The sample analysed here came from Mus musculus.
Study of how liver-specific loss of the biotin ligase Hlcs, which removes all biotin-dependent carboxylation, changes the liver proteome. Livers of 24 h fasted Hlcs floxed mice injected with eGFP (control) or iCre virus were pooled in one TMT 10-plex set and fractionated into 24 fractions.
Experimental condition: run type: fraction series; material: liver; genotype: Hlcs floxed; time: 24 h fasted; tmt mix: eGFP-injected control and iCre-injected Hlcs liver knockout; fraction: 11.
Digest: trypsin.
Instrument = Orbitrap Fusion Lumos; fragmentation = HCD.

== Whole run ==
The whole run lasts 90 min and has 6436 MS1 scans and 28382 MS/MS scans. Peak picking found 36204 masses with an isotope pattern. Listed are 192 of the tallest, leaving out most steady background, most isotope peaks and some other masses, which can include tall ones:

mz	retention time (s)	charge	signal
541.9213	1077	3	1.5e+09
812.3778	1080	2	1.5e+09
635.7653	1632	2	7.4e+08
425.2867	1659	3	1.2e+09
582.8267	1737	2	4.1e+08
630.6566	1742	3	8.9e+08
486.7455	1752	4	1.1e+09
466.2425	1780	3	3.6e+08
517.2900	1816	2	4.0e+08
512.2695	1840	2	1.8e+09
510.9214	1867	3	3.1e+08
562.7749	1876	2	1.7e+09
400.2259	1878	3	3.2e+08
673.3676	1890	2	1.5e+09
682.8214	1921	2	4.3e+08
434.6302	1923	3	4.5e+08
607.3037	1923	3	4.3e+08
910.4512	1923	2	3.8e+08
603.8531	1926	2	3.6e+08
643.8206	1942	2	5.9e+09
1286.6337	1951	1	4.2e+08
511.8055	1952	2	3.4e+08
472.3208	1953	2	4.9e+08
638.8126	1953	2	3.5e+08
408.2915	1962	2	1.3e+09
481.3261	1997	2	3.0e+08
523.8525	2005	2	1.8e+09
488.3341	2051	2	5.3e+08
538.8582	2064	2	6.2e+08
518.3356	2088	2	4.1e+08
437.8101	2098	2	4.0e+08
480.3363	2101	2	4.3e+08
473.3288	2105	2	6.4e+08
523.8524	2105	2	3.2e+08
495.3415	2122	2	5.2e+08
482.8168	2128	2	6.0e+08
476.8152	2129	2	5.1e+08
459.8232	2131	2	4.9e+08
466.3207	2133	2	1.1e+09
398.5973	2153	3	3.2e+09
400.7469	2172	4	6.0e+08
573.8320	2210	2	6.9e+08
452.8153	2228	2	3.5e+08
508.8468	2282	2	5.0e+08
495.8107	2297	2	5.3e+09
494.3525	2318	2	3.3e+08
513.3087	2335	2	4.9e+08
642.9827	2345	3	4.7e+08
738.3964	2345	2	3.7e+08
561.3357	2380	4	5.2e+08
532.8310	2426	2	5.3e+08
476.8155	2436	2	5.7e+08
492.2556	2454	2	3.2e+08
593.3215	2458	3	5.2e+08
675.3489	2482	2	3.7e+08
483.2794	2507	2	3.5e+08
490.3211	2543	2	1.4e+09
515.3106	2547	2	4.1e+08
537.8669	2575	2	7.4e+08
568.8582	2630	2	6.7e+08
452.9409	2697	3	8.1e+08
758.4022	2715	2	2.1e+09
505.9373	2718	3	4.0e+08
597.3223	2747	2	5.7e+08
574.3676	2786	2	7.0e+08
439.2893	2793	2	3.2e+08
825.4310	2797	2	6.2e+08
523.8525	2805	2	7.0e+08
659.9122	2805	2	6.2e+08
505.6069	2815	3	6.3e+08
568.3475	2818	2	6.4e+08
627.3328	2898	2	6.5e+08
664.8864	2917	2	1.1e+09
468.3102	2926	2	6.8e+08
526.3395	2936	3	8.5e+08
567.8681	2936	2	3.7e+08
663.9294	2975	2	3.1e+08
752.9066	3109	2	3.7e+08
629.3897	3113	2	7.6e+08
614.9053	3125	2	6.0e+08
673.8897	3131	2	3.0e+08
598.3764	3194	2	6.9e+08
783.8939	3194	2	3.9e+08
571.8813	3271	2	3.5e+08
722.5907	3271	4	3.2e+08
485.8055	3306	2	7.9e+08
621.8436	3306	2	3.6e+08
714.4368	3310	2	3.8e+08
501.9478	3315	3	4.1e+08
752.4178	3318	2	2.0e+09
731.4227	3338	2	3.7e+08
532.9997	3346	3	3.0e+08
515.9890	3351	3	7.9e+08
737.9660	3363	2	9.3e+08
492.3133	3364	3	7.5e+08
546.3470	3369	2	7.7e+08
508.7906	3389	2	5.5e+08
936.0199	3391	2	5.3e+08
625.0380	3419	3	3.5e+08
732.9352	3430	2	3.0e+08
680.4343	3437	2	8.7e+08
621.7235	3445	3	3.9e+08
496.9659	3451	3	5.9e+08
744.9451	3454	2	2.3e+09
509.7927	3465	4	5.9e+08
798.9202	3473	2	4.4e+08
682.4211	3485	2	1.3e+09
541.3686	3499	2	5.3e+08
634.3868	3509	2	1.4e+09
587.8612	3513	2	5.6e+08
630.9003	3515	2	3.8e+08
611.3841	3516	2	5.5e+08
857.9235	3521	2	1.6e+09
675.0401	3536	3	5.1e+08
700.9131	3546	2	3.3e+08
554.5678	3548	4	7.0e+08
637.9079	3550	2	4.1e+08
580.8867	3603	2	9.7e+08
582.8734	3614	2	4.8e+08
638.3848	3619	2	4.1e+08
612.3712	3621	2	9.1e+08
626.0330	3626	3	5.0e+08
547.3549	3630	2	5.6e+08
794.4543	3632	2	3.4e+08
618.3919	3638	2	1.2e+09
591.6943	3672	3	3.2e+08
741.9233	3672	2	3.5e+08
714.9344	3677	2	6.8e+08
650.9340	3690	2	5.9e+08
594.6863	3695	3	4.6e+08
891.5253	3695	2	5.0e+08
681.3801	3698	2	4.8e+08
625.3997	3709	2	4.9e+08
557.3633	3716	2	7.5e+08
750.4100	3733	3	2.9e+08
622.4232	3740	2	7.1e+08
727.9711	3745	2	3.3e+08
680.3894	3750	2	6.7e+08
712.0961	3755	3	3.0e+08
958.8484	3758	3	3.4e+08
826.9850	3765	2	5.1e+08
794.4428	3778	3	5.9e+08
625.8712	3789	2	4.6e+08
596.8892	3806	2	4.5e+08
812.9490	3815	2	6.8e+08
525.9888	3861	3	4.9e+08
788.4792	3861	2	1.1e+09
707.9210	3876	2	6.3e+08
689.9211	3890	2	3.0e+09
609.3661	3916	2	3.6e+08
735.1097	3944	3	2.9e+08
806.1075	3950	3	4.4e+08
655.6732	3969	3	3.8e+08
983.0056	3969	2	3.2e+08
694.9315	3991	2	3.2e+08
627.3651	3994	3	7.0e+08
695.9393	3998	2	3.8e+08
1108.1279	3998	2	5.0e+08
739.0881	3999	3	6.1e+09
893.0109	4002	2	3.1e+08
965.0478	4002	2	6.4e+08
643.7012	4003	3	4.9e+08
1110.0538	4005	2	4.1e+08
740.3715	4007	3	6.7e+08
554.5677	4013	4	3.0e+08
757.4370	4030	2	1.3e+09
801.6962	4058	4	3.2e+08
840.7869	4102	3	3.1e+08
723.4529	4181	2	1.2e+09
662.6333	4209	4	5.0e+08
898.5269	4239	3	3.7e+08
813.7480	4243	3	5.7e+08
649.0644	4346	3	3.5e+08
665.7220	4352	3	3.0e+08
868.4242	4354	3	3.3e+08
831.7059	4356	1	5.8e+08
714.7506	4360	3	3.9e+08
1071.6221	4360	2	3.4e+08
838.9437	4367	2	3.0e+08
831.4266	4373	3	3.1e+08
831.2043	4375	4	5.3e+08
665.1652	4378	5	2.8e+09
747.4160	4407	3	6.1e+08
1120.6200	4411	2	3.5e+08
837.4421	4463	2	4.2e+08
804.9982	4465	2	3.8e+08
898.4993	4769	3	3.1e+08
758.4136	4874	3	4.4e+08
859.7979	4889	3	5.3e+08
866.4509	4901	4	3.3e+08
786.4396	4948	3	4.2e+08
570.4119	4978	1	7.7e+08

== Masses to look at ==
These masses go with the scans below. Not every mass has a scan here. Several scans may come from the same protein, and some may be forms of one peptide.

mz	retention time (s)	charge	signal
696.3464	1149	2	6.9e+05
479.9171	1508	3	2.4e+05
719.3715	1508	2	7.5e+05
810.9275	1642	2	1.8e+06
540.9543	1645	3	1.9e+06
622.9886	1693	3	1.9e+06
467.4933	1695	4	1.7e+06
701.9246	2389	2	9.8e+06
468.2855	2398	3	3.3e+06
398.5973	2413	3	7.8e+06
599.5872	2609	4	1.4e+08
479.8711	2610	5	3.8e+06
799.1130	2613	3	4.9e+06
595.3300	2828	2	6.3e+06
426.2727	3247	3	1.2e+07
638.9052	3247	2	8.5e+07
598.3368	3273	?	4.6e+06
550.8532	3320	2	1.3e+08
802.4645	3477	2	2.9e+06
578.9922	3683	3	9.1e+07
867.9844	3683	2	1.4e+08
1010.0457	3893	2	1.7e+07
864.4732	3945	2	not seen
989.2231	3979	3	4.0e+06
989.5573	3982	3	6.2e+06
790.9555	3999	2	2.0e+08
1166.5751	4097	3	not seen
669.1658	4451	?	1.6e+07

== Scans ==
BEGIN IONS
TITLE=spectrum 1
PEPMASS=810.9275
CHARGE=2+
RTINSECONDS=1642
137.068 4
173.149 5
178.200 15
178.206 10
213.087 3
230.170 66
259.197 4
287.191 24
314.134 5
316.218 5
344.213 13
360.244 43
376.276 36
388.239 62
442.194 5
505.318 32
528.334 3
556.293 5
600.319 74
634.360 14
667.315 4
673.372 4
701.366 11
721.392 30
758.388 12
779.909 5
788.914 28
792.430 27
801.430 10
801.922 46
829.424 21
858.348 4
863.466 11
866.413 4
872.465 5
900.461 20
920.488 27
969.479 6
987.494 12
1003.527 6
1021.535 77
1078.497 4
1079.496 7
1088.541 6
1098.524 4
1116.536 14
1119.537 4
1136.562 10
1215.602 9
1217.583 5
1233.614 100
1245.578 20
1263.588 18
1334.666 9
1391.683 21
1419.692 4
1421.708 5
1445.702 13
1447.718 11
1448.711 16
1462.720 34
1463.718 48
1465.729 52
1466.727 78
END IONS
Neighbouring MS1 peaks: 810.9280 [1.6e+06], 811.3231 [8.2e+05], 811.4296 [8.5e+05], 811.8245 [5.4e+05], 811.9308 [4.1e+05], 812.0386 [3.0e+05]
Candidate peptides:
#1 (tmt)-GTPDTGAASEEK(tmt) [99%]
Assignments:
internal PD 213.09
cleaved tag 230.17
a1+ 259.20
b1+ 287.19
internal TPD 314.13
a2+ 360.24
y1+ 376.28
b2+ 388.24
internal PDTGA 442.19
y2+ 505.32
b4+ 600.32
y3+ 634.36
a5+ 673.37
b5+ 701.37
y4+ 721.39
b6+ 758.39
y5+ 792.43
a7+ 801.43
p-H2O++ 801.92
b7+ 829.42
y6+ 863.47
a8+ 872.47
b8+ 900.46
y7+ 920.49
b9-H2O+ 969.48
b9+ 987.49
y8-H2O+ 1003.53
y8+ 1021.54
a10+ 1088.54
b10-H2O+ 1098.52
b10+ 1116.54
y9-NH3+ 1119.54
y9+ 1136.56
y10-H2O+ 1215.60
a11+ 1217.58
y10+ 1233.61
b11+ 1245.58
y11+ 1334.67

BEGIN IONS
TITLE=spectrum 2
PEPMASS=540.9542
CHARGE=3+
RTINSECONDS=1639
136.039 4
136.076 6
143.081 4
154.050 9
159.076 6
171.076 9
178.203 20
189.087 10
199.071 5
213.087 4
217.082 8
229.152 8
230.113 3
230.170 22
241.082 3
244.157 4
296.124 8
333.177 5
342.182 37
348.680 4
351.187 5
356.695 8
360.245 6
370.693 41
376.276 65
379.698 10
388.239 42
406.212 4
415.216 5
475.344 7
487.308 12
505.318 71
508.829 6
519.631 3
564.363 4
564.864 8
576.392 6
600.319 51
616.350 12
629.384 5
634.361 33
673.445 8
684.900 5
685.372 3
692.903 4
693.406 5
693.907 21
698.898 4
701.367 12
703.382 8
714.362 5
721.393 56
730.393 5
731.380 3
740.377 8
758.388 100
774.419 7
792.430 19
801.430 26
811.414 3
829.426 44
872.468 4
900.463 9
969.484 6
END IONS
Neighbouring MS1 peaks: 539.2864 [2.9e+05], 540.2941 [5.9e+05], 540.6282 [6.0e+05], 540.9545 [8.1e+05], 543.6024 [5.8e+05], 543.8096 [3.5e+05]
The same neutral mass as scan 1, in a different charge state and at about the same time. Recurring here: that scan's b6+, b7+, b8+, y1+, y2+, y3+, y4+ and y5+.
Candidate peptides:
#1 (tmt)-GTPDTGAASEEK(tmt) [99%]
Assignments:
internal AA 143.08
internal TG 159.08
internal DT-CO 189.09
internal DT-H2O 199.07
internal PD 213.09
internal DT 217.08
internal TGA 230.11
cleaved tag 230.17
y2-H2O++ 244.16
a2+ 360.25
y1+ 376.28
b2+ 388.24
y2-H2O+ 487.31
y2+ 505.32
b4+ 600.32
y3-H2O+ 616.35
y3+ 634.36
b5+ 701.37
y4-H2O+ 703.38
y4+ 721.39
a6+ 730.39
b6-H2O+ 740.38
b6+ 758.39
y5-H2O+ 774.42
y5+ 792.43
a7+ 801.43
b7-H2O+ 811.41
b7+ 829.43
a8+ 872.47
b8+ 900.46
b9-H2O+ 969.48

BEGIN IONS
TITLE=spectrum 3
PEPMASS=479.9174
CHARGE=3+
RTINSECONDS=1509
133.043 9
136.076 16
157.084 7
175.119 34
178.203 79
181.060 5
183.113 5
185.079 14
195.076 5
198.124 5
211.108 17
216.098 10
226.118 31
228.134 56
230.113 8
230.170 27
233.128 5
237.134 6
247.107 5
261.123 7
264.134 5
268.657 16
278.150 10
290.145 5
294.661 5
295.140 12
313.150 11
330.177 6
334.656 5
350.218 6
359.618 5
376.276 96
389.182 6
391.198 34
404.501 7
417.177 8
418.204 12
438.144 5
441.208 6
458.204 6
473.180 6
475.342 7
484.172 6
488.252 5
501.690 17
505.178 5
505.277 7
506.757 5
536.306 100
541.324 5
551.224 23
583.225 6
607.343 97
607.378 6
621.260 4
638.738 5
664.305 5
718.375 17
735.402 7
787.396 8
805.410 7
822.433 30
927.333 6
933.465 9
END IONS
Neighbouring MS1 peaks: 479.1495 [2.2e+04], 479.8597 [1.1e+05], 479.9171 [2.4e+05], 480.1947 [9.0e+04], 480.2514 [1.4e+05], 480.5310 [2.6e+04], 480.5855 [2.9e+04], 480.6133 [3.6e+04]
Candidate peptides:
#1 VQYPQSQAC(cam)K(tmt) [99%]
Assignments:
C(cam) immonium 133.04
Y immonium 136.08
internal PQ-CO 198.12
b2-NH3+ 211.11
internal QS 216.10
internal PQ 226.12
b2+ 228.13
cleaved tag 230.17
internal YP-CO 233.13
internal YP 261.12
y2++ 268.66
internal PQS-H2O 295.14
internal PQS 313.15
y1+ 376.28
internal QYP 389.18
b3+ 391.20
internal PQSQ 441.21
b4+ 488.25
y2+ 536.31
y3+ 607.34
y4-NH3+ 718.38
y4+ 735.40
y5-NH3+ 805.41
y5+ 822.43
y6-NH3+ 933.47

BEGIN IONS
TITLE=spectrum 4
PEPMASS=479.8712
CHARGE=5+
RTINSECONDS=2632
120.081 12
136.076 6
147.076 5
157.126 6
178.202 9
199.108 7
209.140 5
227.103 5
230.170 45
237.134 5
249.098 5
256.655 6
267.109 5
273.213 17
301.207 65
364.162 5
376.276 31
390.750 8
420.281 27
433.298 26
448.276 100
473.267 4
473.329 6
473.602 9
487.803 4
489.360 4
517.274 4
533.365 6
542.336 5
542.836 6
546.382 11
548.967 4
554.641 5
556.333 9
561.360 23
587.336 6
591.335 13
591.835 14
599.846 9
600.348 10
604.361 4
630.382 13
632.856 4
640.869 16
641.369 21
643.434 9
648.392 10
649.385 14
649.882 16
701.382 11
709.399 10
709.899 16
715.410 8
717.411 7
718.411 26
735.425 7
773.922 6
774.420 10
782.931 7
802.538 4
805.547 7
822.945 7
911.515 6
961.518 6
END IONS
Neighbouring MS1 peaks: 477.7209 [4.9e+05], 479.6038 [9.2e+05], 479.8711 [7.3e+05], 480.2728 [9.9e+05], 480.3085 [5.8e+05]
Candidate peptides:
#1 (tmt)-AFLSSPEHVNRPINGNGK(tmt) [99%]
Assignments:
F immonium 120.08
internal PE-CO 199.11
internal HV-CO 209.14
internal PE 227.10
cleaved tag 230.17
internal HV 237.13
internal EH-H2O 249.10
internal EH 267.11
a1+ 273.21
b1+ 301.21
internal PEH 364.16
y1+ 376.28
a2+ 420.28
y2+ 433.30
b2+ 448.28
a3+ 533.37
b3+ 561.36
y4-NH3+ 587.34
y9-NH3++ 591.34
y9-NH3++ M+1 591.84
y9++ 599.85
y9++ M+1 600.35
y4+ 604.36
b4-H2O+ 630.38
y10-NH3++ 640.87
y10-NH3++ M+1 641.37
b4+ 648.39
y10++ 649.39
y10++ M+1 649.88
y5-NH3+ 701.38
y11-NH3++ 709.40
y11-NH3++ M+1 709.90
b5-H2O+ 717.41
y5+ 718.41
b5+ 735.43
b12-H2O++ 773.92
b12-H2O++ M+1 774.42
b12++ 782.93
y7-NH3+ 911.52
b7+ 961.52

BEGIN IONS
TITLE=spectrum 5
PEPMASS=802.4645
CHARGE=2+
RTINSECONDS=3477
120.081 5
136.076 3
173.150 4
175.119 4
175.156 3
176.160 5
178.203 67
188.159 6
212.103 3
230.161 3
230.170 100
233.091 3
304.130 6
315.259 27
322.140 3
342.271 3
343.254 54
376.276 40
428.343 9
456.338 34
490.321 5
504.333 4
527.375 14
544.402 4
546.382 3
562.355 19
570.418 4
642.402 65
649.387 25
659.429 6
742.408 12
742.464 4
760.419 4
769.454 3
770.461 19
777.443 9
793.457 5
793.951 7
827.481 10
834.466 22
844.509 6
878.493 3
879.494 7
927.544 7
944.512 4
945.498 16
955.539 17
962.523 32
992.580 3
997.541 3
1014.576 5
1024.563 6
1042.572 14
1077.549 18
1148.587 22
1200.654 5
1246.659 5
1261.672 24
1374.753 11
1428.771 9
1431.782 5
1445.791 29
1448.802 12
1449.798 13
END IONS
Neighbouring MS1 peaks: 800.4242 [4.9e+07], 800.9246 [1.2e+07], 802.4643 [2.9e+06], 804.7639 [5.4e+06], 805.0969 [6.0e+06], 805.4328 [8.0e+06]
Candidate peptides:
#1 (tmt)-LLADQGQSWK(tmt) [99%]
Assignments:
cleaved tag 230.17
a1+ 315.26
b1+ 343.25
y1+ 376.28
a2+ 428.34
b2+ 456.34
b3+ 527.38
y2+ 562.36
b4+ 642.40
y3+ 649.39
a5+ 742.46
y4-NH3+ 760.42
b5+ 770.46
y4+ 777.44
p-H2O++ 793.46
p-NH3++ 793.95
b6+ 827.48
y5+ 834.47
a7+ 927.54
y6-H2O+ 944.51
y6-NH3+ 945.50
b7+ 955.54
y6+ 962.52
a8+ 1014.58
b8-H2O+ 1024.56
b8+ 1042.57
y7+ 1077.55
y8+ 1148.59
y9+ 1261.67

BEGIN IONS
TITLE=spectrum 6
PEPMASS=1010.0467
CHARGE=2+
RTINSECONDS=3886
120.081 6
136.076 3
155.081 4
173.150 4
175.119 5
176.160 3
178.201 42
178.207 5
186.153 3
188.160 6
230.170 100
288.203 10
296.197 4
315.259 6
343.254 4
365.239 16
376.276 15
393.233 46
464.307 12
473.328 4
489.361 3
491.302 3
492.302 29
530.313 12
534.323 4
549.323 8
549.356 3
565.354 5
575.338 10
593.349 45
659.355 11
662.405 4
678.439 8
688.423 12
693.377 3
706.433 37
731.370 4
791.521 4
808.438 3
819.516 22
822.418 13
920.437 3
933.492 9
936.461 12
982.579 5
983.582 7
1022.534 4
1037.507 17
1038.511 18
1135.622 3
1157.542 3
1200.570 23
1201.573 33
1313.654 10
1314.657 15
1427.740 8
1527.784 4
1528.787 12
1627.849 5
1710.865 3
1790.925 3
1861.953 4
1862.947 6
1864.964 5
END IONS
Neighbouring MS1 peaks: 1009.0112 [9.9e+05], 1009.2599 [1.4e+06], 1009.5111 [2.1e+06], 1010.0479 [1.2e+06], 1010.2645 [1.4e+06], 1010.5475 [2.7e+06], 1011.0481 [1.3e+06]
Candidate peptides:
#1 (tmt)-YVTLIYTNYEN(-nh3)GK(tmt) [75%]
#2 something else [25%]
Assignments:
Y immonium 136.08
cleaved tag 230.17
a1+ 365.24
y1+ 376.28
b1+ 393.23
a2+ 464.31
b2+ 492.30
y3+ 530.31
a3+ 565.35
b3-H2O+ 575.34
b3+ 593.35
y4+ 659.36
a4+ 678.44
b4-H2O+ 688.42
b4+ 706.43
a5+ 791.52
b5+ 819.52
y5+ 822.42
y6+ 936.46
b6+ 982.58
y7+ 1037.51
y7+ M+1 1038.51
y8+ 1200.57
y8+ M+1 1201.57
y9+ 1313.65
y9+ M+1 1314.66
y11+ 1527.78

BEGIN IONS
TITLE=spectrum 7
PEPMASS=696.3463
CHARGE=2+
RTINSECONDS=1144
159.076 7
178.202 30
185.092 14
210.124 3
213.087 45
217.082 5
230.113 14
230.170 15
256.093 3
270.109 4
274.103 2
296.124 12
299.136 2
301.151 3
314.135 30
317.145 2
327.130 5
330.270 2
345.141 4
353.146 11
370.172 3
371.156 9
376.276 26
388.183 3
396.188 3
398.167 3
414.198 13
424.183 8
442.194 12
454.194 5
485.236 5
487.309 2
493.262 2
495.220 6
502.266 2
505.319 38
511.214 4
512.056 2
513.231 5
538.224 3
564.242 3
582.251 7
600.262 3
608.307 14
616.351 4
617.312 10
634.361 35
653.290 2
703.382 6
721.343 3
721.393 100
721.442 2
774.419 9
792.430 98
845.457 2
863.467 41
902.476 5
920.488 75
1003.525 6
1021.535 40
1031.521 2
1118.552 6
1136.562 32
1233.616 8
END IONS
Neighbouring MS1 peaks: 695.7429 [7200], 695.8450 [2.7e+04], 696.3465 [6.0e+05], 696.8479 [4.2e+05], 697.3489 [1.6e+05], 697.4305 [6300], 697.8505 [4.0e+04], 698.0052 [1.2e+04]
Compared with scan 1, this peptide measures about 229.16 Da lighter. The peaks in common include that scan's y3+, y4+, y5+, y6+, y7+, y8+, y9+ and y10+. Moved by the same mass: scan 1's b2+ to 159.08, b4+ to 371.16, b7+ to 600.26.
Candidate peptides:
#1 GTPDTGAASEEK(tmt) [99%]
Assignments:
b2+ 159.08
internal PD-CO 185.09
internal PD 213.09
internal DT 217.08
internal TGA 230.11
cleaved tag 230.17
internal DTG-H2O 256.09
internal DTG 274.10
internal TPD-H2O 296.12
internal TGAA 301.15
internal TPD 314.14
internal DTGA 345.14
b4-H2O+ 353.15
b4+ 371.16
y1+ 376.28
internal PDTGA 442.19
b5-H2O+ 454.19
y2-H2O+ 487.31
y8-H2O++ 502.27
y2+ 505.32
b6-H2O+ 511.21
internal PDTGAA 513.23
b7-H2O+ 582.25
b7+ 600.26
y10-H2O++ 608.31
y3-H2O+ 616.35
y10++ 617.31
y3+ 634.36
b8-H2O+ 653.29
y4-H2O+ 703.38
y4+ 721.39
y5-H2O+ 774.42
y5+ 792.43
y6-H2O+ 845.46
y6+ 863.47
y7-H2O+ 902.48
y7+ 920.49
y8-H2O+ 1003.53
y8+ 1021.54
y9-H2O+ 1118.55
y9+ 1136.56
y10+ 1233.62

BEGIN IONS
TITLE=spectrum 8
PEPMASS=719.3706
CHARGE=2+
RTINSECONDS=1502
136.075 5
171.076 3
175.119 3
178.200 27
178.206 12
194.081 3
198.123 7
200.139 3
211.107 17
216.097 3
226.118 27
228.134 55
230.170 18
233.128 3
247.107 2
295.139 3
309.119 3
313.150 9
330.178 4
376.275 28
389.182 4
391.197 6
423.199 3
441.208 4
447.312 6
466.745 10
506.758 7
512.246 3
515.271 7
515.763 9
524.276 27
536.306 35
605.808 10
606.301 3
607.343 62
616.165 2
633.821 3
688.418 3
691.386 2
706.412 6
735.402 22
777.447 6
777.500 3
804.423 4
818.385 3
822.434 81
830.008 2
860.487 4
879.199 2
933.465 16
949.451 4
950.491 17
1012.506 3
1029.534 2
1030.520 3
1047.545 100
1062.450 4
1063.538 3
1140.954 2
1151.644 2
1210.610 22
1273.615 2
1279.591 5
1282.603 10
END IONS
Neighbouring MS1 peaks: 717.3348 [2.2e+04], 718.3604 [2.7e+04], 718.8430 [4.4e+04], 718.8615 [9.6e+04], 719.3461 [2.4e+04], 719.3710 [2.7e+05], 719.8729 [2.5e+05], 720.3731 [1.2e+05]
Same neutral mass as scan 3, at another charge and at about the same time. Shared peaks include scan 3's b2+, b3+, y1+, y2+, y3+, y4+ and y5+.
Candidate peptides:
#1 VQYPQSQAC(cam)K(tmt) [99%]
Assignments:
Y immonium 136.08
internal PQ-CO 198.12
a2+ 200.14
b2-NH3+ 211.11
internal QS 216.10
internal PQ 226.12
b2+ 228.13
cleaved tag 230.17
internal PQS-H2O 295.14
internal PQS 313.15
y1+ 376.28
internal QYP 389.18
b3+ 391.20
internal PQSQ 441.21
y6-H2O++ 466.75
internal PQSQA 512.25
y7-H2O++ 515.27
y7-NH3++ 515.76
y7++ 524.28
y2+ 536.31
y8++ 605.81
y3+ 607.34
y4+ 735.40
y5-H2O+ 804.42
y5+ 822.43
y6-NH3+ 933.47
y6+ 950.49
y7-H2O+ 1029.53
y7-NH3+ 1030.52
y7+ 1047.55
y8+ 1210.61

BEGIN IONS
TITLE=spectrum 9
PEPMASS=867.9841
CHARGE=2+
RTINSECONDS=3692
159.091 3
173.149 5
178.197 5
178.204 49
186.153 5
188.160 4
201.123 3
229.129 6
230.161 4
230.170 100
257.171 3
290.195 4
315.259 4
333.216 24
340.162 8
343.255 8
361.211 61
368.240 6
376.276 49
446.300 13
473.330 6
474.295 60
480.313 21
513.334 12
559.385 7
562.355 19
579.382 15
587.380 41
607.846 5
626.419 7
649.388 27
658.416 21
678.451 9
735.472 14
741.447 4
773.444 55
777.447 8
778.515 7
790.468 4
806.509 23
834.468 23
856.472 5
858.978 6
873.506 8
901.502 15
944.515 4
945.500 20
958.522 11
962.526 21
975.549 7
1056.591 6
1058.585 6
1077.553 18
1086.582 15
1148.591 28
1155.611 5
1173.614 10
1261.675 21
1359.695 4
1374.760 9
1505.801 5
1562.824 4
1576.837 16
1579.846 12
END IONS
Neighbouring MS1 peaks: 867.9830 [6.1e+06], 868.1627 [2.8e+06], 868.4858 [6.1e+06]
Against scan 5, the neutral mass is about 131.04 Da heavier. The peaks in common include that scan's y2+, y3+, y4+, y5+, y6+, y7+, y8+ and y9+. Shifted by that mass: that scan's b1+ to 474.30 (b2+ here), b2+ to 587.38 (b3+ here), b3+ to 658.42 (b4+ here), b4+ to 773.44 (b5+ here), b5+ to 901.50 (b6+ here).
Candidate peptides:
#1 (tmt)-MLLADQGQSWK(tmt) [99%]
Assignments:
W immonium 159.09
cleaved tag 230.17
a1+ 333.22
b1+ 361.21
y1+ 376.28
a2+ 446.30
b2+ 474.30
a3+ 559.39
y2+ 562.36
b3+ 587.38
y3+ 649.39
b4+ 658.42
b5+ 773.44
y4+ 777.45
y5+ 834.47
p-H2O++ 858.98
a6+ 873.51
b6+ 901.50
y6-H2O+ 944.52
y6-NH3+ 945.50
b7+ 958.52
y6+ 962.53
a8+ 1058.59
y7+ 1077.55
b8+ 1086.58
y8+ 1148.59
b9-H2O+ 1155.61
b9+ 1173.61
y9+ 1261.68
b10+ 1359.70
y10+ 1374.76

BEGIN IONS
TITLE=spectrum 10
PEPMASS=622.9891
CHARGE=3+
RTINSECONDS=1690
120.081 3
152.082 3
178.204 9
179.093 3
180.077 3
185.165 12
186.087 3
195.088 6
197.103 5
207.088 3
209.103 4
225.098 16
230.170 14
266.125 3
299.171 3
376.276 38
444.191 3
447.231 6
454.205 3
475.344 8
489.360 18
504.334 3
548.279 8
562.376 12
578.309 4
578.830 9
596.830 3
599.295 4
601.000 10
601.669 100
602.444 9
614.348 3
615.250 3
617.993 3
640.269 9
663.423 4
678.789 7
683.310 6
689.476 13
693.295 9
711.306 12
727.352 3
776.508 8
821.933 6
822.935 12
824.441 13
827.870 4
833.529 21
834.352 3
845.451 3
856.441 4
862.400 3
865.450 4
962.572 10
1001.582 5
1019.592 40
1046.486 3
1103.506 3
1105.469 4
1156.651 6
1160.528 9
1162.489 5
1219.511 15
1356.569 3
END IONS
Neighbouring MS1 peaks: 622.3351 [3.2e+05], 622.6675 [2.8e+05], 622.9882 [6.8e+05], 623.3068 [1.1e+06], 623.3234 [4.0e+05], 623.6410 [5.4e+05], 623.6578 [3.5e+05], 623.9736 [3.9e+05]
Candidate peptides:
#1 HSSAAADAHGEGSSLLK(tmt) [99%]
Assignments:
internal HG 195.09
a2+ 197.10
b2-H2O+ 207.09
internal AH 209.10
b2+ 225.10
cleaved tag 230.17
internal AHG 266.13
y1+ 376.28
b10-H2O++ 444.19
b5+ 454.21
y2+ 489.36
y9++ 578.83
y3+ 602.44
y10++ 614.35
b7+ 640.27
a8+ 683.31
y4+ 689.48
b8-H2O+ 693.30
b8+ 711.31
y5+ 776.51
y15++ 821.93
y6+ 833.53
y16-H2O++ 856.44
y16++ 865.45
y7+ 962.57
y8-H2O+ 1001.58
y8+ 1019.59
y9+ 1156.65

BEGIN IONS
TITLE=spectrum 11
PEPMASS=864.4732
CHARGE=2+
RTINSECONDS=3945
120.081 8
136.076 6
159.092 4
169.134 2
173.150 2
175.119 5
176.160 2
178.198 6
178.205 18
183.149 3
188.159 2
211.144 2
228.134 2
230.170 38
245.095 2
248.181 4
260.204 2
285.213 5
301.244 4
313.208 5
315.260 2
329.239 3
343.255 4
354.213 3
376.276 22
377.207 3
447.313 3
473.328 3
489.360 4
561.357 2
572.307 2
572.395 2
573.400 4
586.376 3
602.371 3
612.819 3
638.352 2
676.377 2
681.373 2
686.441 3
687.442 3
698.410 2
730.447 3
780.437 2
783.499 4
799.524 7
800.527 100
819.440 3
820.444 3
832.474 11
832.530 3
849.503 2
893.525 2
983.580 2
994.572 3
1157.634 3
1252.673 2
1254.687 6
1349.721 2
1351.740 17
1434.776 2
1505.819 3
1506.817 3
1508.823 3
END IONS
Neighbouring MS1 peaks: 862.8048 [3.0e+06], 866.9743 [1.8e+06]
Candidate peptides:
#1 (tmt)-M(ox)PPYTIVYFPVR [99%]
Assignments:
F immonium 120.08
Y immonium 136.08
y1+ 175.12
cleaved tag 230.17
y3-NH3+ 354.21
b1+ 377.21
y11++ 676.38
y5+ 681.37
y6+ 780.44
p-CH4SO++ 832.47
y7+ 893.53
b7-CH4SO+ 983.58
y8+ 994.57
y9+ 1157.63
y10+ 1254.69
y11+ 1351.74

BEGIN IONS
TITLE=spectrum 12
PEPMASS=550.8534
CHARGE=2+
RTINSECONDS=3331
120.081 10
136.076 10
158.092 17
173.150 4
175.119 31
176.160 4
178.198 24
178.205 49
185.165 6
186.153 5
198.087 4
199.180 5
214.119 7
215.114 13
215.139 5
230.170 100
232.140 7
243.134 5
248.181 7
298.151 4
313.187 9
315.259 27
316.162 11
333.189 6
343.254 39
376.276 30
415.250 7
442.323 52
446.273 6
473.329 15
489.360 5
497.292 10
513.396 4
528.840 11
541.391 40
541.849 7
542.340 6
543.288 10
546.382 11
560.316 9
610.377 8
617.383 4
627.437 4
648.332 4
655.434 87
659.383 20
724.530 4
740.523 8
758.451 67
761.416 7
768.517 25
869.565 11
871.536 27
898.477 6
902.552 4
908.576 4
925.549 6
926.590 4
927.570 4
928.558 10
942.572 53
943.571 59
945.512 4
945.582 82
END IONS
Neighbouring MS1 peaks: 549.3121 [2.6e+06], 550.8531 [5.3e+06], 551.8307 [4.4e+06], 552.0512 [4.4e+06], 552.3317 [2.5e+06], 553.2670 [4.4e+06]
Candidate peptides:
#1 (tmt)-IVVNLTGR [99%]
Assignments:
y1-NH3+ 158.09
y1+ 175.12
internal VN 214.12
y2-NH3+ 215.11
internal LT 215.14
cleaved tag 230.17
y2+ 232.14
internal VVN 313.19
a1+ 315.26
y3-NH3+ 316.16
y3+ 333.19
b1+ 343.25
b2+ 442.32
y4+ 446.27
a3+ 513.40
b3+ 541.39
p-H2O++ 541.85
p-NH3++ 542.34
y5-NH3+ 543.29
y5+ 560.32
a4+ 627.44
b4+ 655.43
y6+ 659.38
a5+ 740.52
y7+ 758.45
b5+ 768.52
b6+ 869.57
b7-H2O+ 908.58
b7+ 926.59

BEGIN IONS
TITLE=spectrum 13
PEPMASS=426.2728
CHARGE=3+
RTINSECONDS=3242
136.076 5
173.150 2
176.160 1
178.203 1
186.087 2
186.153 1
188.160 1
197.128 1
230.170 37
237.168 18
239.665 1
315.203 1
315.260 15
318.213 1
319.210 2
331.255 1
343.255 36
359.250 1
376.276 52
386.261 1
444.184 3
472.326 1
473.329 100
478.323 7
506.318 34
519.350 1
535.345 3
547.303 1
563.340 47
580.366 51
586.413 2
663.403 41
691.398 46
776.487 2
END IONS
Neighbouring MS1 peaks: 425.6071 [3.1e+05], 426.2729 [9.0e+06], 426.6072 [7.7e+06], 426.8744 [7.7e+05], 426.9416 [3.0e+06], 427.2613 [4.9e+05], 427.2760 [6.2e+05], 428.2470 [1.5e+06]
Candidate peptides:
#1 (tmt)-LYGQLPK(tmt) [99%]
Assignments:
Y immonium 136.08
internal GQ 186.09
cleaved tag 230.17
y2++ 237.17
a1+ 315.26
b1+ 343.26
y1-NH3+ 359.25
y1+ 376.28
y2+ 473.33
a2+ 478.32
b2+ 506.32
a3+ 535.35
b3+ 563.34
y3+ 586.41
a4+ 663.40
b4+ 691.40

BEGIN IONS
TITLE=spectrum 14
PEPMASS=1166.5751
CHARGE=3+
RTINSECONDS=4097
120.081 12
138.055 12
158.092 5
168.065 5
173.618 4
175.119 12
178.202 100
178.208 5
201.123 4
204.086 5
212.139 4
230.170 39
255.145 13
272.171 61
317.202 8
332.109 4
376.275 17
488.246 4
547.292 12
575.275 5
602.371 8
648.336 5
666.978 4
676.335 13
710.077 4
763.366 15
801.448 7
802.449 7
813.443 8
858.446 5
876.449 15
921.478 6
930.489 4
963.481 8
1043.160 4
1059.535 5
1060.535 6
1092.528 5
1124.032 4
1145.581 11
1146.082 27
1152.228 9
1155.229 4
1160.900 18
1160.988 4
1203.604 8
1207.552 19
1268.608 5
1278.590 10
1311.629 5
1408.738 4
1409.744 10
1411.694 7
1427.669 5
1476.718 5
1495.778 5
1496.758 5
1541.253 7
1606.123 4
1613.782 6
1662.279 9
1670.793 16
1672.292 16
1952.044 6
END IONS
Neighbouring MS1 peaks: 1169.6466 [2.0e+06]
Candidate peptides:
#1 (tmt)-STEESLSEDAFTESELSPIREELLSSEPR as its M+1 isotope [99%]
Assignments:
F immonium 120.08
y1-NH3+ 158.09
y1+ 175.12
cleaved tag 230.17
y2-NH3+ 255.15
y2+ 272.17
b1+ 317.20
internal SED 332.11
y4+ 488.25
b3+ 547.29
y5+ 575.28
a4+ 648.34
b4+ 676.34
b5+ 763.37
y7+ 801.45
y7+ M+1 802.45
y14++ 813.44
b6-H2O+ 858.45
b6+ 876.45
y16++ 921.48
y8+ 930.49
b7+ 963.48
y9+ 1059.54
y9+ M+1 1060.54
b8+ 1092.53
y20++ 1145.58
y20++ M+1 1146.08
b9+ 1207.55
b10+ 1278.59
y12-NH3+ 1408.74
y12-NH3+ M+1 1409.74
y13-NH3+ 1495.78

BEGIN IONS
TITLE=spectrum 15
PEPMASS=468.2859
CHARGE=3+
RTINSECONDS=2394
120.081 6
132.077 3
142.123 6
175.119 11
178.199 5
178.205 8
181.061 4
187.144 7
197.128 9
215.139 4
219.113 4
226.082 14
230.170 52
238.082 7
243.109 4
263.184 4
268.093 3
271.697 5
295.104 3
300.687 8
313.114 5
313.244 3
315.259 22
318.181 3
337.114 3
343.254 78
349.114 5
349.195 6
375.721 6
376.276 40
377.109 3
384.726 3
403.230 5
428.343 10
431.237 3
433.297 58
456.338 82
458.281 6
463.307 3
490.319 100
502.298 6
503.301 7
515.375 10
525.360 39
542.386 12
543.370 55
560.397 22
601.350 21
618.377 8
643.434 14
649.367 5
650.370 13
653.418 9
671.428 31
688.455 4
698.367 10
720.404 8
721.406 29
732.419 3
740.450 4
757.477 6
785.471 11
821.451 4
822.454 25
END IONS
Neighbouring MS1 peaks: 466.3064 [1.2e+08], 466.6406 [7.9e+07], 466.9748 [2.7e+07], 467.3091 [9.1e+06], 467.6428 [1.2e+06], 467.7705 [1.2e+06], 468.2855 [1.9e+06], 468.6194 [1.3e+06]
Candidate peptides:
#1 (tmt)-LLSQNQGGK(tmt) [99%]
Assignments:
cleaved tag 230.17
internal QN 243.11
a1+ 315.26
b1+ 343.25
y1+ 376.28
a2+ 428.34
y2+ 433.30
b2+ 456.34
y3+ 490.32
a3+ 515.38
b3-H2O+ 525.36
b3+ 543.37
y4-NH3+ 601.35
y4+ 618.38
a4+ 643.43
b4-H2O+ 653.42
b4+ 671.43
y5+ 732.42
a5+ 757.48
b5+ 785.47

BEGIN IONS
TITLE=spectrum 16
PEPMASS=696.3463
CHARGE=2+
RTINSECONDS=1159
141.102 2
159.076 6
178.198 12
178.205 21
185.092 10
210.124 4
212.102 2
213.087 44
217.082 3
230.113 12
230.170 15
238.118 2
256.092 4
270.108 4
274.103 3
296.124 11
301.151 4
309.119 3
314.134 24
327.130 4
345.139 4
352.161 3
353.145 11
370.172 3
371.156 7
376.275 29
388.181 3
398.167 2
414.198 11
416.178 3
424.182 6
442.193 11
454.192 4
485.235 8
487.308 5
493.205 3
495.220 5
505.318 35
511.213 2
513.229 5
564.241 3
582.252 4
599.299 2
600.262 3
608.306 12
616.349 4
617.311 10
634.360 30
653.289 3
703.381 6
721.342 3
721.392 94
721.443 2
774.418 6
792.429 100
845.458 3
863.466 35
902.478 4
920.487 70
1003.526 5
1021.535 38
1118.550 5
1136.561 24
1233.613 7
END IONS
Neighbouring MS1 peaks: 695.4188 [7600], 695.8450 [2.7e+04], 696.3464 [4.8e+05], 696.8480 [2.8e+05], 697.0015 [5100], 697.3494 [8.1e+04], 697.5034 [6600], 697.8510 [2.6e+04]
Same precursor as scan 7 and at about the same time. Recurring here: that scan's y4+, y5+, y6+, y7+, y8+, y9+, y10+ and y10++.
Candidate peptides:
#1 GTPDTGAASEEK(tmt) [99%]
Assignments:
b2+ 159.08
internal PD-CO 185.09
internal TGA-H2O 212.10
internal PD 213.09
internal DT 217.08
internal TGA 230.11
cleaved tag 230.17
b3-H2O+ 238.12
internal DTG-H2O 256.09
internal DTG 274.10
internal TPD-H2O 296.12
internal TGAA 301.15
internal TPD 314.13
internal DTGA 345.14
b4-H2O+ 353.15
b4+ 371.16
y1+ 376.28
internal PDTGA 442.19
b5-H2O+ 454.19
y2-H2O+ 487.31
y2+ 505.32
b6-H2O+ 511.21
internal PDTGAA 513.23
b7-H2O+ 582.25
b7+ 600.26
y10-H2O++ 608.31
y3-H2O+ 616.35
y10++ 617.31
y3+ 634.36
b8-H2O+ 653.29
y4-H2O+ 703.38
y4+ 721.39
y5-H2O+ 774.42
y5+ 792.43
y6-H2O+ 845.46
y6+ 863.47
y7-H2O+ 902.48
y7+ 920.49
y8-H2O+ 1003.53
y8+ 1021.54
y9-H2O+ 1118.55
y9+ 1136.56
y10+ 1233.61

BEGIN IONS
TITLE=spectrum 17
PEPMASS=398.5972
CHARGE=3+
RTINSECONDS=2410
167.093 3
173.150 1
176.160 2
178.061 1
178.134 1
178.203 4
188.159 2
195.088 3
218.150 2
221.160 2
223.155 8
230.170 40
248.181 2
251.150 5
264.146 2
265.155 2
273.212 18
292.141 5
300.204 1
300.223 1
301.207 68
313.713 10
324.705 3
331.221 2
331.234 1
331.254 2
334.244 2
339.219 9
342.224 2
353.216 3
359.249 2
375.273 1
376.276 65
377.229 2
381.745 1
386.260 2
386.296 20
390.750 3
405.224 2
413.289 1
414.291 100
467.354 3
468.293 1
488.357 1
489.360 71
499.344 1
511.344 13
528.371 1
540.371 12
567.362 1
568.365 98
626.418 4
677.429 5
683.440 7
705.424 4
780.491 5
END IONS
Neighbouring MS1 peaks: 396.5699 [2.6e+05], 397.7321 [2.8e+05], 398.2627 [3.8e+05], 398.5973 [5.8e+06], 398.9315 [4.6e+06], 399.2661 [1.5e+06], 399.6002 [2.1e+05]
Candidate peptides:
#1 (tmt)-ALPGHLK(tmt) [99%]
Assignments:
internal GH-CO 167.09
internal GH 195.09
internal HL-CO 223.16
cleaved tag 230.17
internal HL 251.15
a1+ 273.21
internal PGH 292.14
b1+ 301.21
y3++ 313.71
y4++ 342.22
b5++ 353.22
y1-NH3+ 359.25
y1+ 376.28
a2+ 386.30
y5++ 390.75
internal LPGH 405.22
b2+ 414.29
y2+ 489.36
b3+ 511.34
a4+ 540.37
b4+ 568.37
y3+ 626.42
a5+ 677.43
y4+ 683.44
b5+ 705.42
y5+ 780.49

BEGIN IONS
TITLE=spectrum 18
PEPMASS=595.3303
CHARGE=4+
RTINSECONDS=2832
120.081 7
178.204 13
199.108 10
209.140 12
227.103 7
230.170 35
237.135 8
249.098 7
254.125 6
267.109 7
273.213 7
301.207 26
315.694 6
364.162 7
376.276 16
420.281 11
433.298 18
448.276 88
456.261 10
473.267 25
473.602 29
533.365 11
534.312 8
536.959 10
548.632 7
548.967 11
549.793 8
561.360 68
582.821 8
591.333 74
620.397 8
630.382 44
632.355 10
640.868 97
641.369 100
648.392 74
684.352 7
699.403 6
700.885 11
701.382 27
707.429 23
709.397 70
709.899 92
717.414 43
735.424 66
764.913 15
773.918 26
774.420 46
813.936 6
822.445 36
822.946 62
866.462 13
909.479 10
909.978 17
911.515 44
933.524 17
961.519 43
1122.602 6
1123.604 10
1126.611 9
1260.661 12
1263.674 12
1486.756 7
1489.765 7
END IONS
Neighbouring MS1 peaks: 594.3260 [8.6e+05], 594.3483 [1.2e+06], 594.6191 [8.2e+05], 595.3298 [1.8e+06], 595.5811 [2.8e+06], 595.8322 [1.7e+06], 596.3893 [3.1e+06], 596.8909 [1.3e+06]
Candidate peptides:
#1 (tmt)-AFLSSPEHVNRPIN(-nh3)GNGK(tmt) [35%]
#2 (tmt)-AFLSSPEHVNRPINGN(-nh3)GK(tmt) [35%]
#3 something else [30%]
The peaks do not settle the modification site.
Assignments for the leading candidate:
F immonium 120.08
internal PE-CO 199.11
internal HV-CO 209.14
internal PE 227.10
cleaved tag 230.17
internal HV 237.14
internal EH-H2O 249.10
internal EH 267.11
a1+ 273.21
b1+ 301.21
internal PEH 364.16
y1+ 376.28
a2+ 420.28
y2+ 433.30
b2+ 448.28
y7++ 456.26
y11+++ 473.27
y11+++ M+1 473.60
a3+ 533.37
y8++ 534.31
y13+++ 548.63
y13+++ M+1 548.97
b8++ 549.79
b3+ 561.36
y9-NH3++ 582.82
y9++ 591.33
a4+ 620.40
b4-H2O+ 630.38
y10-NH3++ 632.36
y10++ 640.87
y10++ M+1 641.37
b4+ 648.39
y5-NH3+ 684.35
y11-NH3++ 700.89
y5+ 701.38
a5+ 707.43
y11++ 709.40
y11++ M+1 709.90
b5-H2O+ 717.41
b5+ 735.42
y12-H2O++ 764.91
y12++ 773.92
b12-NH3++ 774.42
y13-NH3++ 813.94
y13++ 822.45
y13++ M+1 822.95
y15++ 909.48
y15++ M+1 909.98
y7+ 911.52
a7+ 933.52
b7+ 961.52

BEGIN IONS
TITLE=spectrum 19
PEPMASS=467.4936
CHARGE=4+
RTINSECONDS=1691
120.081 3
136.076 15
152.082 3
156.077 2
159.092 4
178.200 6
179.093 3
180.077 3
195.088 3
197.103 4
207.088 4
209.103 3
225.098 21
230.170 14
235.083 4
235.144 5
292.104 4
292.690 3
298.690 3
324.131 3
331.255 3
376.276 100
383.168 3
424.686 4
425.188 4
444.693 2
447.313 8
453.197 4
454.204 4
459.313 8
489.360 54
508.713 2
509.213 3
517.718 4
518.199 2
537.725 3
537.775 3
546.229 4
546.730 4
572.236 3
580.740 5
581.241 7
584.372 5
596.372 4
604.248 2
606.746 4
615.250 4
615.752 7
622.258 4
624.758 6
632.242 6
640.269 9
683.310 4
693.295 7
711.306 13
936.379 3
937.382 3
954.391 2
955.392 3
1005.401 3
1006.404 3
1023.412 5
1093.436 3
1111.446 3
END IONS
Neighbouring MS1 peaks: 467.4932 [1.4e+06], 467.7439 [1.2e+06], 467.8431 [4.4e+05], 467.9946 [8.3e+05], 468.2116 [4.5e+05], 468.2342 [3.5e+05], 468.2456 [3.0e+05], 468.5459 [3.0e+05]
Same neutral mass as scan 10, in a different charge state and at about the same time. Shared peaks include scan 10's b2+, b5+, b7+, b8+, y1+ and y2+.
Candidate peptides:
#1 HSSAAADAHGEGSSLLK(tmt) [99%]
Assignments:
internal HG 195.09
a2+ 197.10
b2-H2O+ 207.09
internal AH 209.10
b2+ 225.10
cleaved tag 230.17
internal DAH 324.13
y1+ 376.28
b4+ 383.17
b9++ 424.69
b9++ M+1 425.19
b10++ 453.20
b5+ 454.20
y2+ 489.36
b11-H2O++ 508.71
b11++ 517.72
b12++ 546.23
b12++ M+1 546.73
b13-H2O++ 580.74
b7-H2O+ 622.26
b7+ 640.27
a8+ 683.31
b8-H2O+ 693.30
b8+ 711.31

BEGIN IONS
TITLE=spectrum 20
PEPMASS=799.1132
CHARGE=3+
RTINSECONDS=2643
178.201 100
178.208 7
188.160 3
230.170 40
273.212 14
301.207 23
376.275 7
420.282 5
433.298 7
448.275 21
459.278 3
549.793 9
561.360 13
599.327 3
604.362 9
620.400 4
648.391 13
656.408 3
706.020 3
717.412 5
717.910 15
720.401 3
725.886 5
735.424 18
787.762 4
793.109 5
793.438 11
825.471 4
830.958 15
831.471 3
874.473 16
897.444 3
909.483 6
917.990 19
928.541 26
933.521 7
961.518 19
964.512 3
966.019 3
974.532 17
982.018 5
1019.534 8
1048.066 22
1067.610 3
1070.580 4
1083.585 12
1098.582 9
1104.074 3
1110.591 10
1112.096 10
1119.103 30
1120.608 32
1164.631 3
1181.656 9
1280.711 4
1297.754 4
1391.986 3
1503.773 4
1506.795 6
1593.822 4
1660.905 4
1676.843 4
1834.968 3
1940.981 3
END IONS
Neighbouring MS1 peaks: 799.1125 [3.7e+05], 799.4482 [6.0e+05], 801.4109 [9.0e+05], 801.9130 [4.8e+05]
The same neutral mass as scan 4, in a different charge state and at about the same time. Recurring here: scan 4's b2+, b3+, b4+, b5+, b7+, y1+, y2+ and y4+.
Candidate peptides:
#1 (tmt)-AFLSSPEHVNRPINGNGK(tmt) [99%]
Assignments:
cleaved tag 230.17
a1+ 273.21
b1+ 301.21
y1+ 376.28
a2+ 420.28
y2+ 433.30
b2+ 448.28
b8++ 549.79
b3+ 561.36
b9++ 599.33
y4+ 604.36
a4+ 620.40
b4+ 648.39
b5-H2O+ 717.41
y11++ 717.91
b11-NH3++ 725.89
b5+ 735.42
p-H2O+++ 793.11
p-NH3+++ 793.44
y13++ 830.96
y14++ 874.47
y15-NH3++ 909.48
y15++ 917.99
y7+ 928.54
a7+ 933.52
b7+ 961.52
y16-NH3++ 966.02
y16++ 974.53
b16++ 982.02
y17++ 1048.07
y8-NH3+ 1067.61
a8+ 1070.58
b8+ 1098.58
y9-NH3+ 1181.66
y10+ 1297.75
y13+ 1660.91
y15+ 1834.97

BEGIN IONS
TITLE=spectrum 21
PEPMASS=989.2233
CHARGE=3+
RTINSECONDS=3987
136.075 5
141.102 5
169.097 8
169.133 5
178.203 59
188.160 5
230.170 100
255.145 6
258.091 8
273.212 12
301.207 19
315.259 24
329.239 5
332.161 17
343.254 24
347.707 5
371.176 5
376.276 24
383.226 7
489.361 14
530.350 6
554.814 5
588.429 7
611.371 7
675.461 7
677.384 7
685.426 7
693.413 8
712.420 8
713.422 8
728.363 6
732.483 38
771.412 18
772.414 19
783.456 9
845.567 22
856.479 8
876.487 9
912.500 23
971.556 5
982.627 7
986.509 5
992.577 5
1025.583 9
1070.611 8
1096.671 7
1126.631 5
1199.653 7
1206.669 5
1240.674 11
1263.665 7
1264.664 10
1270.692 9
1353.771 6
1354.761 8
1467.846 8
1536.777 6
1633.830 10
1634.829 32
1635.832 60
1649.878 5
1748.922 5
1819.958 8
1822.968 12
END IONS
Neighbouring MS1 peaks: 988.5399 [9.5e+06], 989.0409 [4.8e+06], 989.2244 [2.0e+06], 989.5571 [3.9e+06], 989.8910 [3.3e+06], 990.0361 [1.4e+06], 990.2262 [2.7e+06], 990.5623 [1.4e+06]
Candidate peptides:
#1 (tmt)-APVNTAELTNLLM(ox)QQNHIGSVIK(tmt) [99%]
Assignments:
cleaved tag 230.17
a1+ 273.21
b1+ 301.21
y1+ 376.28
y2+ 489.36
y3+ 588.43
b4+ 611.37
y4+ 675.46
b5+ 712.42
y5+ 732.48
b6+ 783.46
y6+ 845.57
b7+ 912.50
y7+ 982.63
b8+ 1025.58
y8+ 1096.67
b9+ 1126.63
b10+ 1240.67
b11+ 1353.77

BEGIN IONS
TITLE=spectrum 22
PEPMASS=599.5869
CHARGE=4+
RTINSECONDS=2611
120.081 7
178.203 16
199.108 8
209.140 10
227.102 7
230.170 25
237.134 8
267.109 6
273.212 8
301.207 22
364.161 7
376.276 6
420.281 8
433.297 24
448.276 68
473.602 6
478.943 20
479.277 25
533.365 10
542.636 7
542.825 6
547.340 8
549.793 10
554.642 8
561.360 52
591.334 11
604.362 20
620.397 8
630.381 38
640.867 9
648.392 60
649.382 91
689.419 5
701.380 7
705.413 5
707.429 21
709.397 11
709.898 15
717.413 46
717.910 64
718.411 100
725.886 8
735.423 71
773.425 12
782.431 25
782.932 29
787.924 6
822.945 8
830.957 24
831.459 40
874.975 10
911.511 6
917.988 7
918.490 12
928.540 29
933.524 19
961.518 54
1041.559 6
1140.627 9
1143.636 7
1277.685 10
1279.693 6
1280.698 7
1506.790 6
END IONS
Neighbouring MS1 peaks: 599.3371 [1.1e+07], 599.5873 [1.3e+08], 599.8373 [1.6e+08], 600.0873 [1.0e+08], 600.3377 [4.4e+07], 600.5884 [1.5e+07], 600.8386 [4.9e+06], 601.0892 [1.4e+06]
Same neutral mass as scan 20, at another charge. Recurring here: that scan's b8++, y1+, y2+, y4+, y7+, y11++, y13++ and y15++.
Candidate peptides:
#1 (tmt)-AFLSSPEHVNRPINGNGK(tmt) [99%]
Assignments:
F immonium 120.08
internal PE-CO 199.11
internal HV-CO 209.14
internal PE 227.10
cleaved tag 230.17
internal HV 237.13
internal EH 267.11
a1+ 273.21
b1+ 301.21
internal PEH 364.16
y1+ 376.28
a2+ 420.28
y2+ 433.30
b2+ 448.28
y11+++ 478.94
y11+++ M+1 479.28
a3+ 533.37
y8++ 542.83
y3+ 547.34
b8++ 549.79
b3+ 561.36
y9-NH3++ 591.33
y4+ 604.36
a4+ 620.40
b4-H2O+ 630.38
y10-NH3++ 640.87
b4+ 648.39
y10++ 649.38
y5-NH3+ 701.38
a5+ 707.43
y11-NH3++ 709.40
y11-NH3++ M+1 709.90
b5-H2O+ 717.41
y11++ 717.91
y5+ 718.41
b11-NH3++ 725.89
b5+ 735.42
y12-H2O++ 773.43
y12++ 782.43
b12++ 782.93
y13++ 830.96
y13++ M+1 831.46
y7-NH3+ 911.51
y15++ 917.99
y15++ M+1 918.49
y7+ 928.54
a7+ 933.52
b7+ 961.52

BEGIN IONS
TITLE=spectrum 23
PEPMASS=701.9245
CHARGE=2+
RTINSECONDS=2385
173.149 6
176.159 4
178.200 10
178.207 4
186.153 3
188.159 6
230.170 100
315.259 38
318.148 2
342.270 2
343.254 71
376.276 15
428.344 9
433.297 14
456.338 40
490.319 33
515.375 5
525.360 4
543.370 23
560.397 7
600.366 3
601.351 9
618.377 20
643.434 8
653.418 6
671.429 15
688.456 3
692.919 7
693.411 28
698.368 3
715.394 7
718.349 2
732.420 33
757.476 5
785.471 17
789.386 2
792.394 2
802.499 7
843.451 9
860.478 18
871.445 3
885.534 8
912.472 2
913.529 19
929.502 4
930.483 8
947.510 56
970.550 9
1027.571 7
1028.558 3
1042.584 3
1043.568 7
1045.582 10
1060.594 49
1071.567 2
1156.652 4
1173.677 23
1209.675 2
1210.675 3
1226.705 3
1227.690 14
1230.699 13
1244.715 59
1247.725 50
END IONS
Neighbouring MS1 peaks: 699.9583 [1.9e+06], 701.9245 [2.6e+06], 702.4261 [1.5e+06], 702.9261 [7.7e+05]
Same neutral mass as scan 15, in a different charge state and at about the same time. Shared peaks include scan 15's b3+, b4+, b5+, y1+, y2+, y3+, y4+ and y5+.
Candidate peptides:
#1 (tmt)-LLSQNQGGK(tmt) [99%]
Assignments:
cleaved tag 230.17
a1+ 315.26
b1+ 343.25
y1+ 376.28
a2+ 428.34
y2+ 433.30
b2+ 456.34
y3+ 490.32
a3+ 515.38
b3-H2O+ 525.36
b3+ 543.37
y4-H2O+ 600.37
y4-NH3+ 601.35
y4+ 618.38
a4+ 643.43
b4-H2O+ 653.42
b4+ 671.43
p-H2O++ 692.92
p-NH3++ 693.41
y5-NH3+ 715.39
y5+ 732.42
a5+ 757.48
b5+ 785.47
y6-NH3+ 843.45
y6+ 860.48
a6+ 885.53
b6+ 913.53
y7-H2O+ 929.50
y7-NH3+ 930.48
y7+ 947.51
b7+ 970.55
b8+ 1027.57
y8-H2O+ 1042.58
y8-NH3+ 1043.57
y8+ 1060.59

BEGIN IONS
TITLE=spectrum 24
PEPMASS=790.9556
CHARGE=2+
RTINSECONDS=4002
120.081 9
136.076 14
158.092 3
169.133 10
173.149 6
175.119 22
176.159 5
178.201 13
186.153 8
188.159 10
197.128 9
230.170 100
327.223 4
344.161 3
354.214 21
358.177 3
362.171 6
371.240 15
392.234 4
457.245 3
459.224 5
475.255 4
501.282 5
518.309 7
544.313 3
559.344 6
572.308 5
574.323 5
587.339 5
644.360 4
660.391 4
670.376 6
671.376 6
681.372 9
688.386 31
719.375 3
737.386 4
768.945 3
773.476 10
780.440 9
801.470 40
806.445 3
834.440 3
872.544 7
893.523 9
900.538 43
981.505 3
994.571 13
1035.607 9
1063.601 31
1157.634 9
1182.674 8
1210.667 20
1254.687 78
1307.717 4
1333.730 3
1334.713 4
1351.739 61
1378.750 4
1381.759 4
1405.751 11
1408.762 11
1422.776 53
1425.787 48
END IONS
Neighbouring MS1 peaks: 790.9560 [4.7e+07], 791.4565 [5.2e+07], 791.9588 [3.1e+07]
Against scan 11, the neutral mass is about 147.04 Da lighter. Recurring here: that scan's y1+, y5+, y6+, y7+, y8+, y9+ and y10+.
Candidate peptides:
#1 (tmt)-PPYTIVYFPVR [99%]
Assignments:
F immonium 120.08
Y immonium 136.08
y1-NH3+ 158.09
internal PV-CO 169.13
y1+ 175.12
internal PV 197.13
cleaved tag 230.17
b1+ 327.22
internal PYT-H2O 344.16
y3-NH3+ 354.21
internal PYT 362.17
y3+ 371.24
internal PYTI 475.26
y4-NH3+ 501.28
y4+ 518.31
a3+ 559.34
internal PYTIV 574.32
b3+ 587.34
a4+ 660.39
b4-H2O+ 670.38
y5+ 681.37
b4+ 688.39
internal PYTIVY 737.39
a5+ 773.48
y6+ 780.44
b5+ 801.47
a6+ 872.54
y7+ 893.52
b6+ 900.54
y8+ 994.57
a7+ 1035.61
b7+ 1063.60
y9+ 1157.63
a8+ 1182.67
b8+ 1210.67
y10+ 1254.69
b9+ 1307.72

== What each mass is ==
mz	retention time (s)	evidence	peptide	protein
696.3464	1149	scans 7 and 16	GTPDTGAASEEK(tmt)	Eif5b
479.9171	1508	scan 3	VQYPQSQAC(cam)K(tmt)	Dync1h1
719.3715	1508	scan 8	VQYPQSQAC(cam)K(tmt)	Dync1h1
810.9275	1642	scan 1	(tmt)-GTPDTGAASEEK(tmt)	Eif5b
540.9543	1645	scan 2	(tmt)-GTPDTGAASEEK(tmt)	Eif5b
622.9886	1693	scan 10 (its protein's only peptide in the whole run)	HSSAAADAHGEGSSLLK(tmt)	Oxr1 (rests on one peptide)
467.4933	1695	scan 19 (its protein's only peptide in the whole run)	HSSAAADAHGEGSSLLK(tmt)	Oxr1 (rests on one peptide)
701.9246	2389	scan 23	(tmt)-LLSQNQGGK(tmt)	Gstp1 (or a close relative)
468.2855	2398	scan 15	(tmt)-LLSQNQGGK(tmt)	Gstp1 (or a close relative)
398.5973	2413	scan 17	(tmt)-ALPGHLK(tmt)	Gstp1 (or a close relative)
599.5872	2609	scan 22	(tmt)-AFLSSPEHVNRPINGNGK(tmt)	Gstp1 (or a close relative)
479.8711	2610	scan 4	(tmt)-AFLSSPEHVNRPINGNGK(tmt)	Gstp1 (or a close relative)
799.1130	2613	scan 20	(tmt)-AFLSSPEHVNRPINGNGK(tmt)	Gstp1 (or a close relative)
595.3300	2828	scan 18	(tmt)-AFLSSPEHVNRPIN(-nh3)GNGK(tmt) (only a guess)	Gstp1 (or a close relative), if the peptide is right
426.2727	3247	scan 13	(tmt)-LYGQLPK(tmt)	Gstp1 (or a close relative)
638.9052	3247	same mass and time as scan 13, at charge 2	(tmt)-LYGQLPK(tmt)	Gstp1 (or a close relative)
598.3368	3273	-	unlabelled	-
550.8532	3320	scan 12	(tmt)-IVVNLTGR	Rps15a
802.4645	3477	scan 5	(tmt)-LLADQGQSWK(tmt)	Gstp1 (or a close relative)
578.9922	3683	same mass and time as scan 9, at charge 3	(tmt)-MLLADQGQSWK(tmt)	Gstp1 (or a close relative)
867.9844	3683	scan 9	(tmt)-MLLADQGQSWK(tmt)	Gstp1 (or a close relative)
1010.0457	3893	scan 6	(tmt)-YVTLIYTNYEN(-nh3)GK(tmt) (uncertain)	Gstp1, if the peptide is right
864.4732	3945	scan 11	(tmt)-M(ox)PPYTIVYFPVR	Gstp1
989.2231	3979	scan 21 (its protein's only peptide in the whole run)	(tmt)-APVNTAELTNLLM(ox)QQNHIGSVIK(tmt)	Bccip (rests on one peptide)
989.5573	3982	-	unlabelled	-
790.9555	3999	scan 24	(tmt)-PPYTIVYFPVR	Gstp1
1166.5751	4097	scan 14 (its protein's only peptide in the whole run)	(tmt)-STEESLSEDAFTESELSPIREELLSSEPR as its M+1 isotope	Oxr1 (rests on one peptide)
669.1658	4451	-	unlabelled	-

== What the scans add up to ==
- Scans 4, 5, 9, 11, 13, 15, 17, 20, 22, 23 and 24: 8 peptides of Glutathione S-transferase P 1 (Gstp1, P19157). These scans cover residues 1-12, 20-30, 49-55, 122-128, 133-141 and 192-209 of its 210 residues. 6 of the peptides could also come from a close relative. Scans 6 and 18 may belong here too.
- Scans 10, 14 and 19: 2 peptides of Oxidation resistance protein 1 (Oxr1, Q4KMM3). These scans cover residues 330-358 and 524-540 of its 866 residues.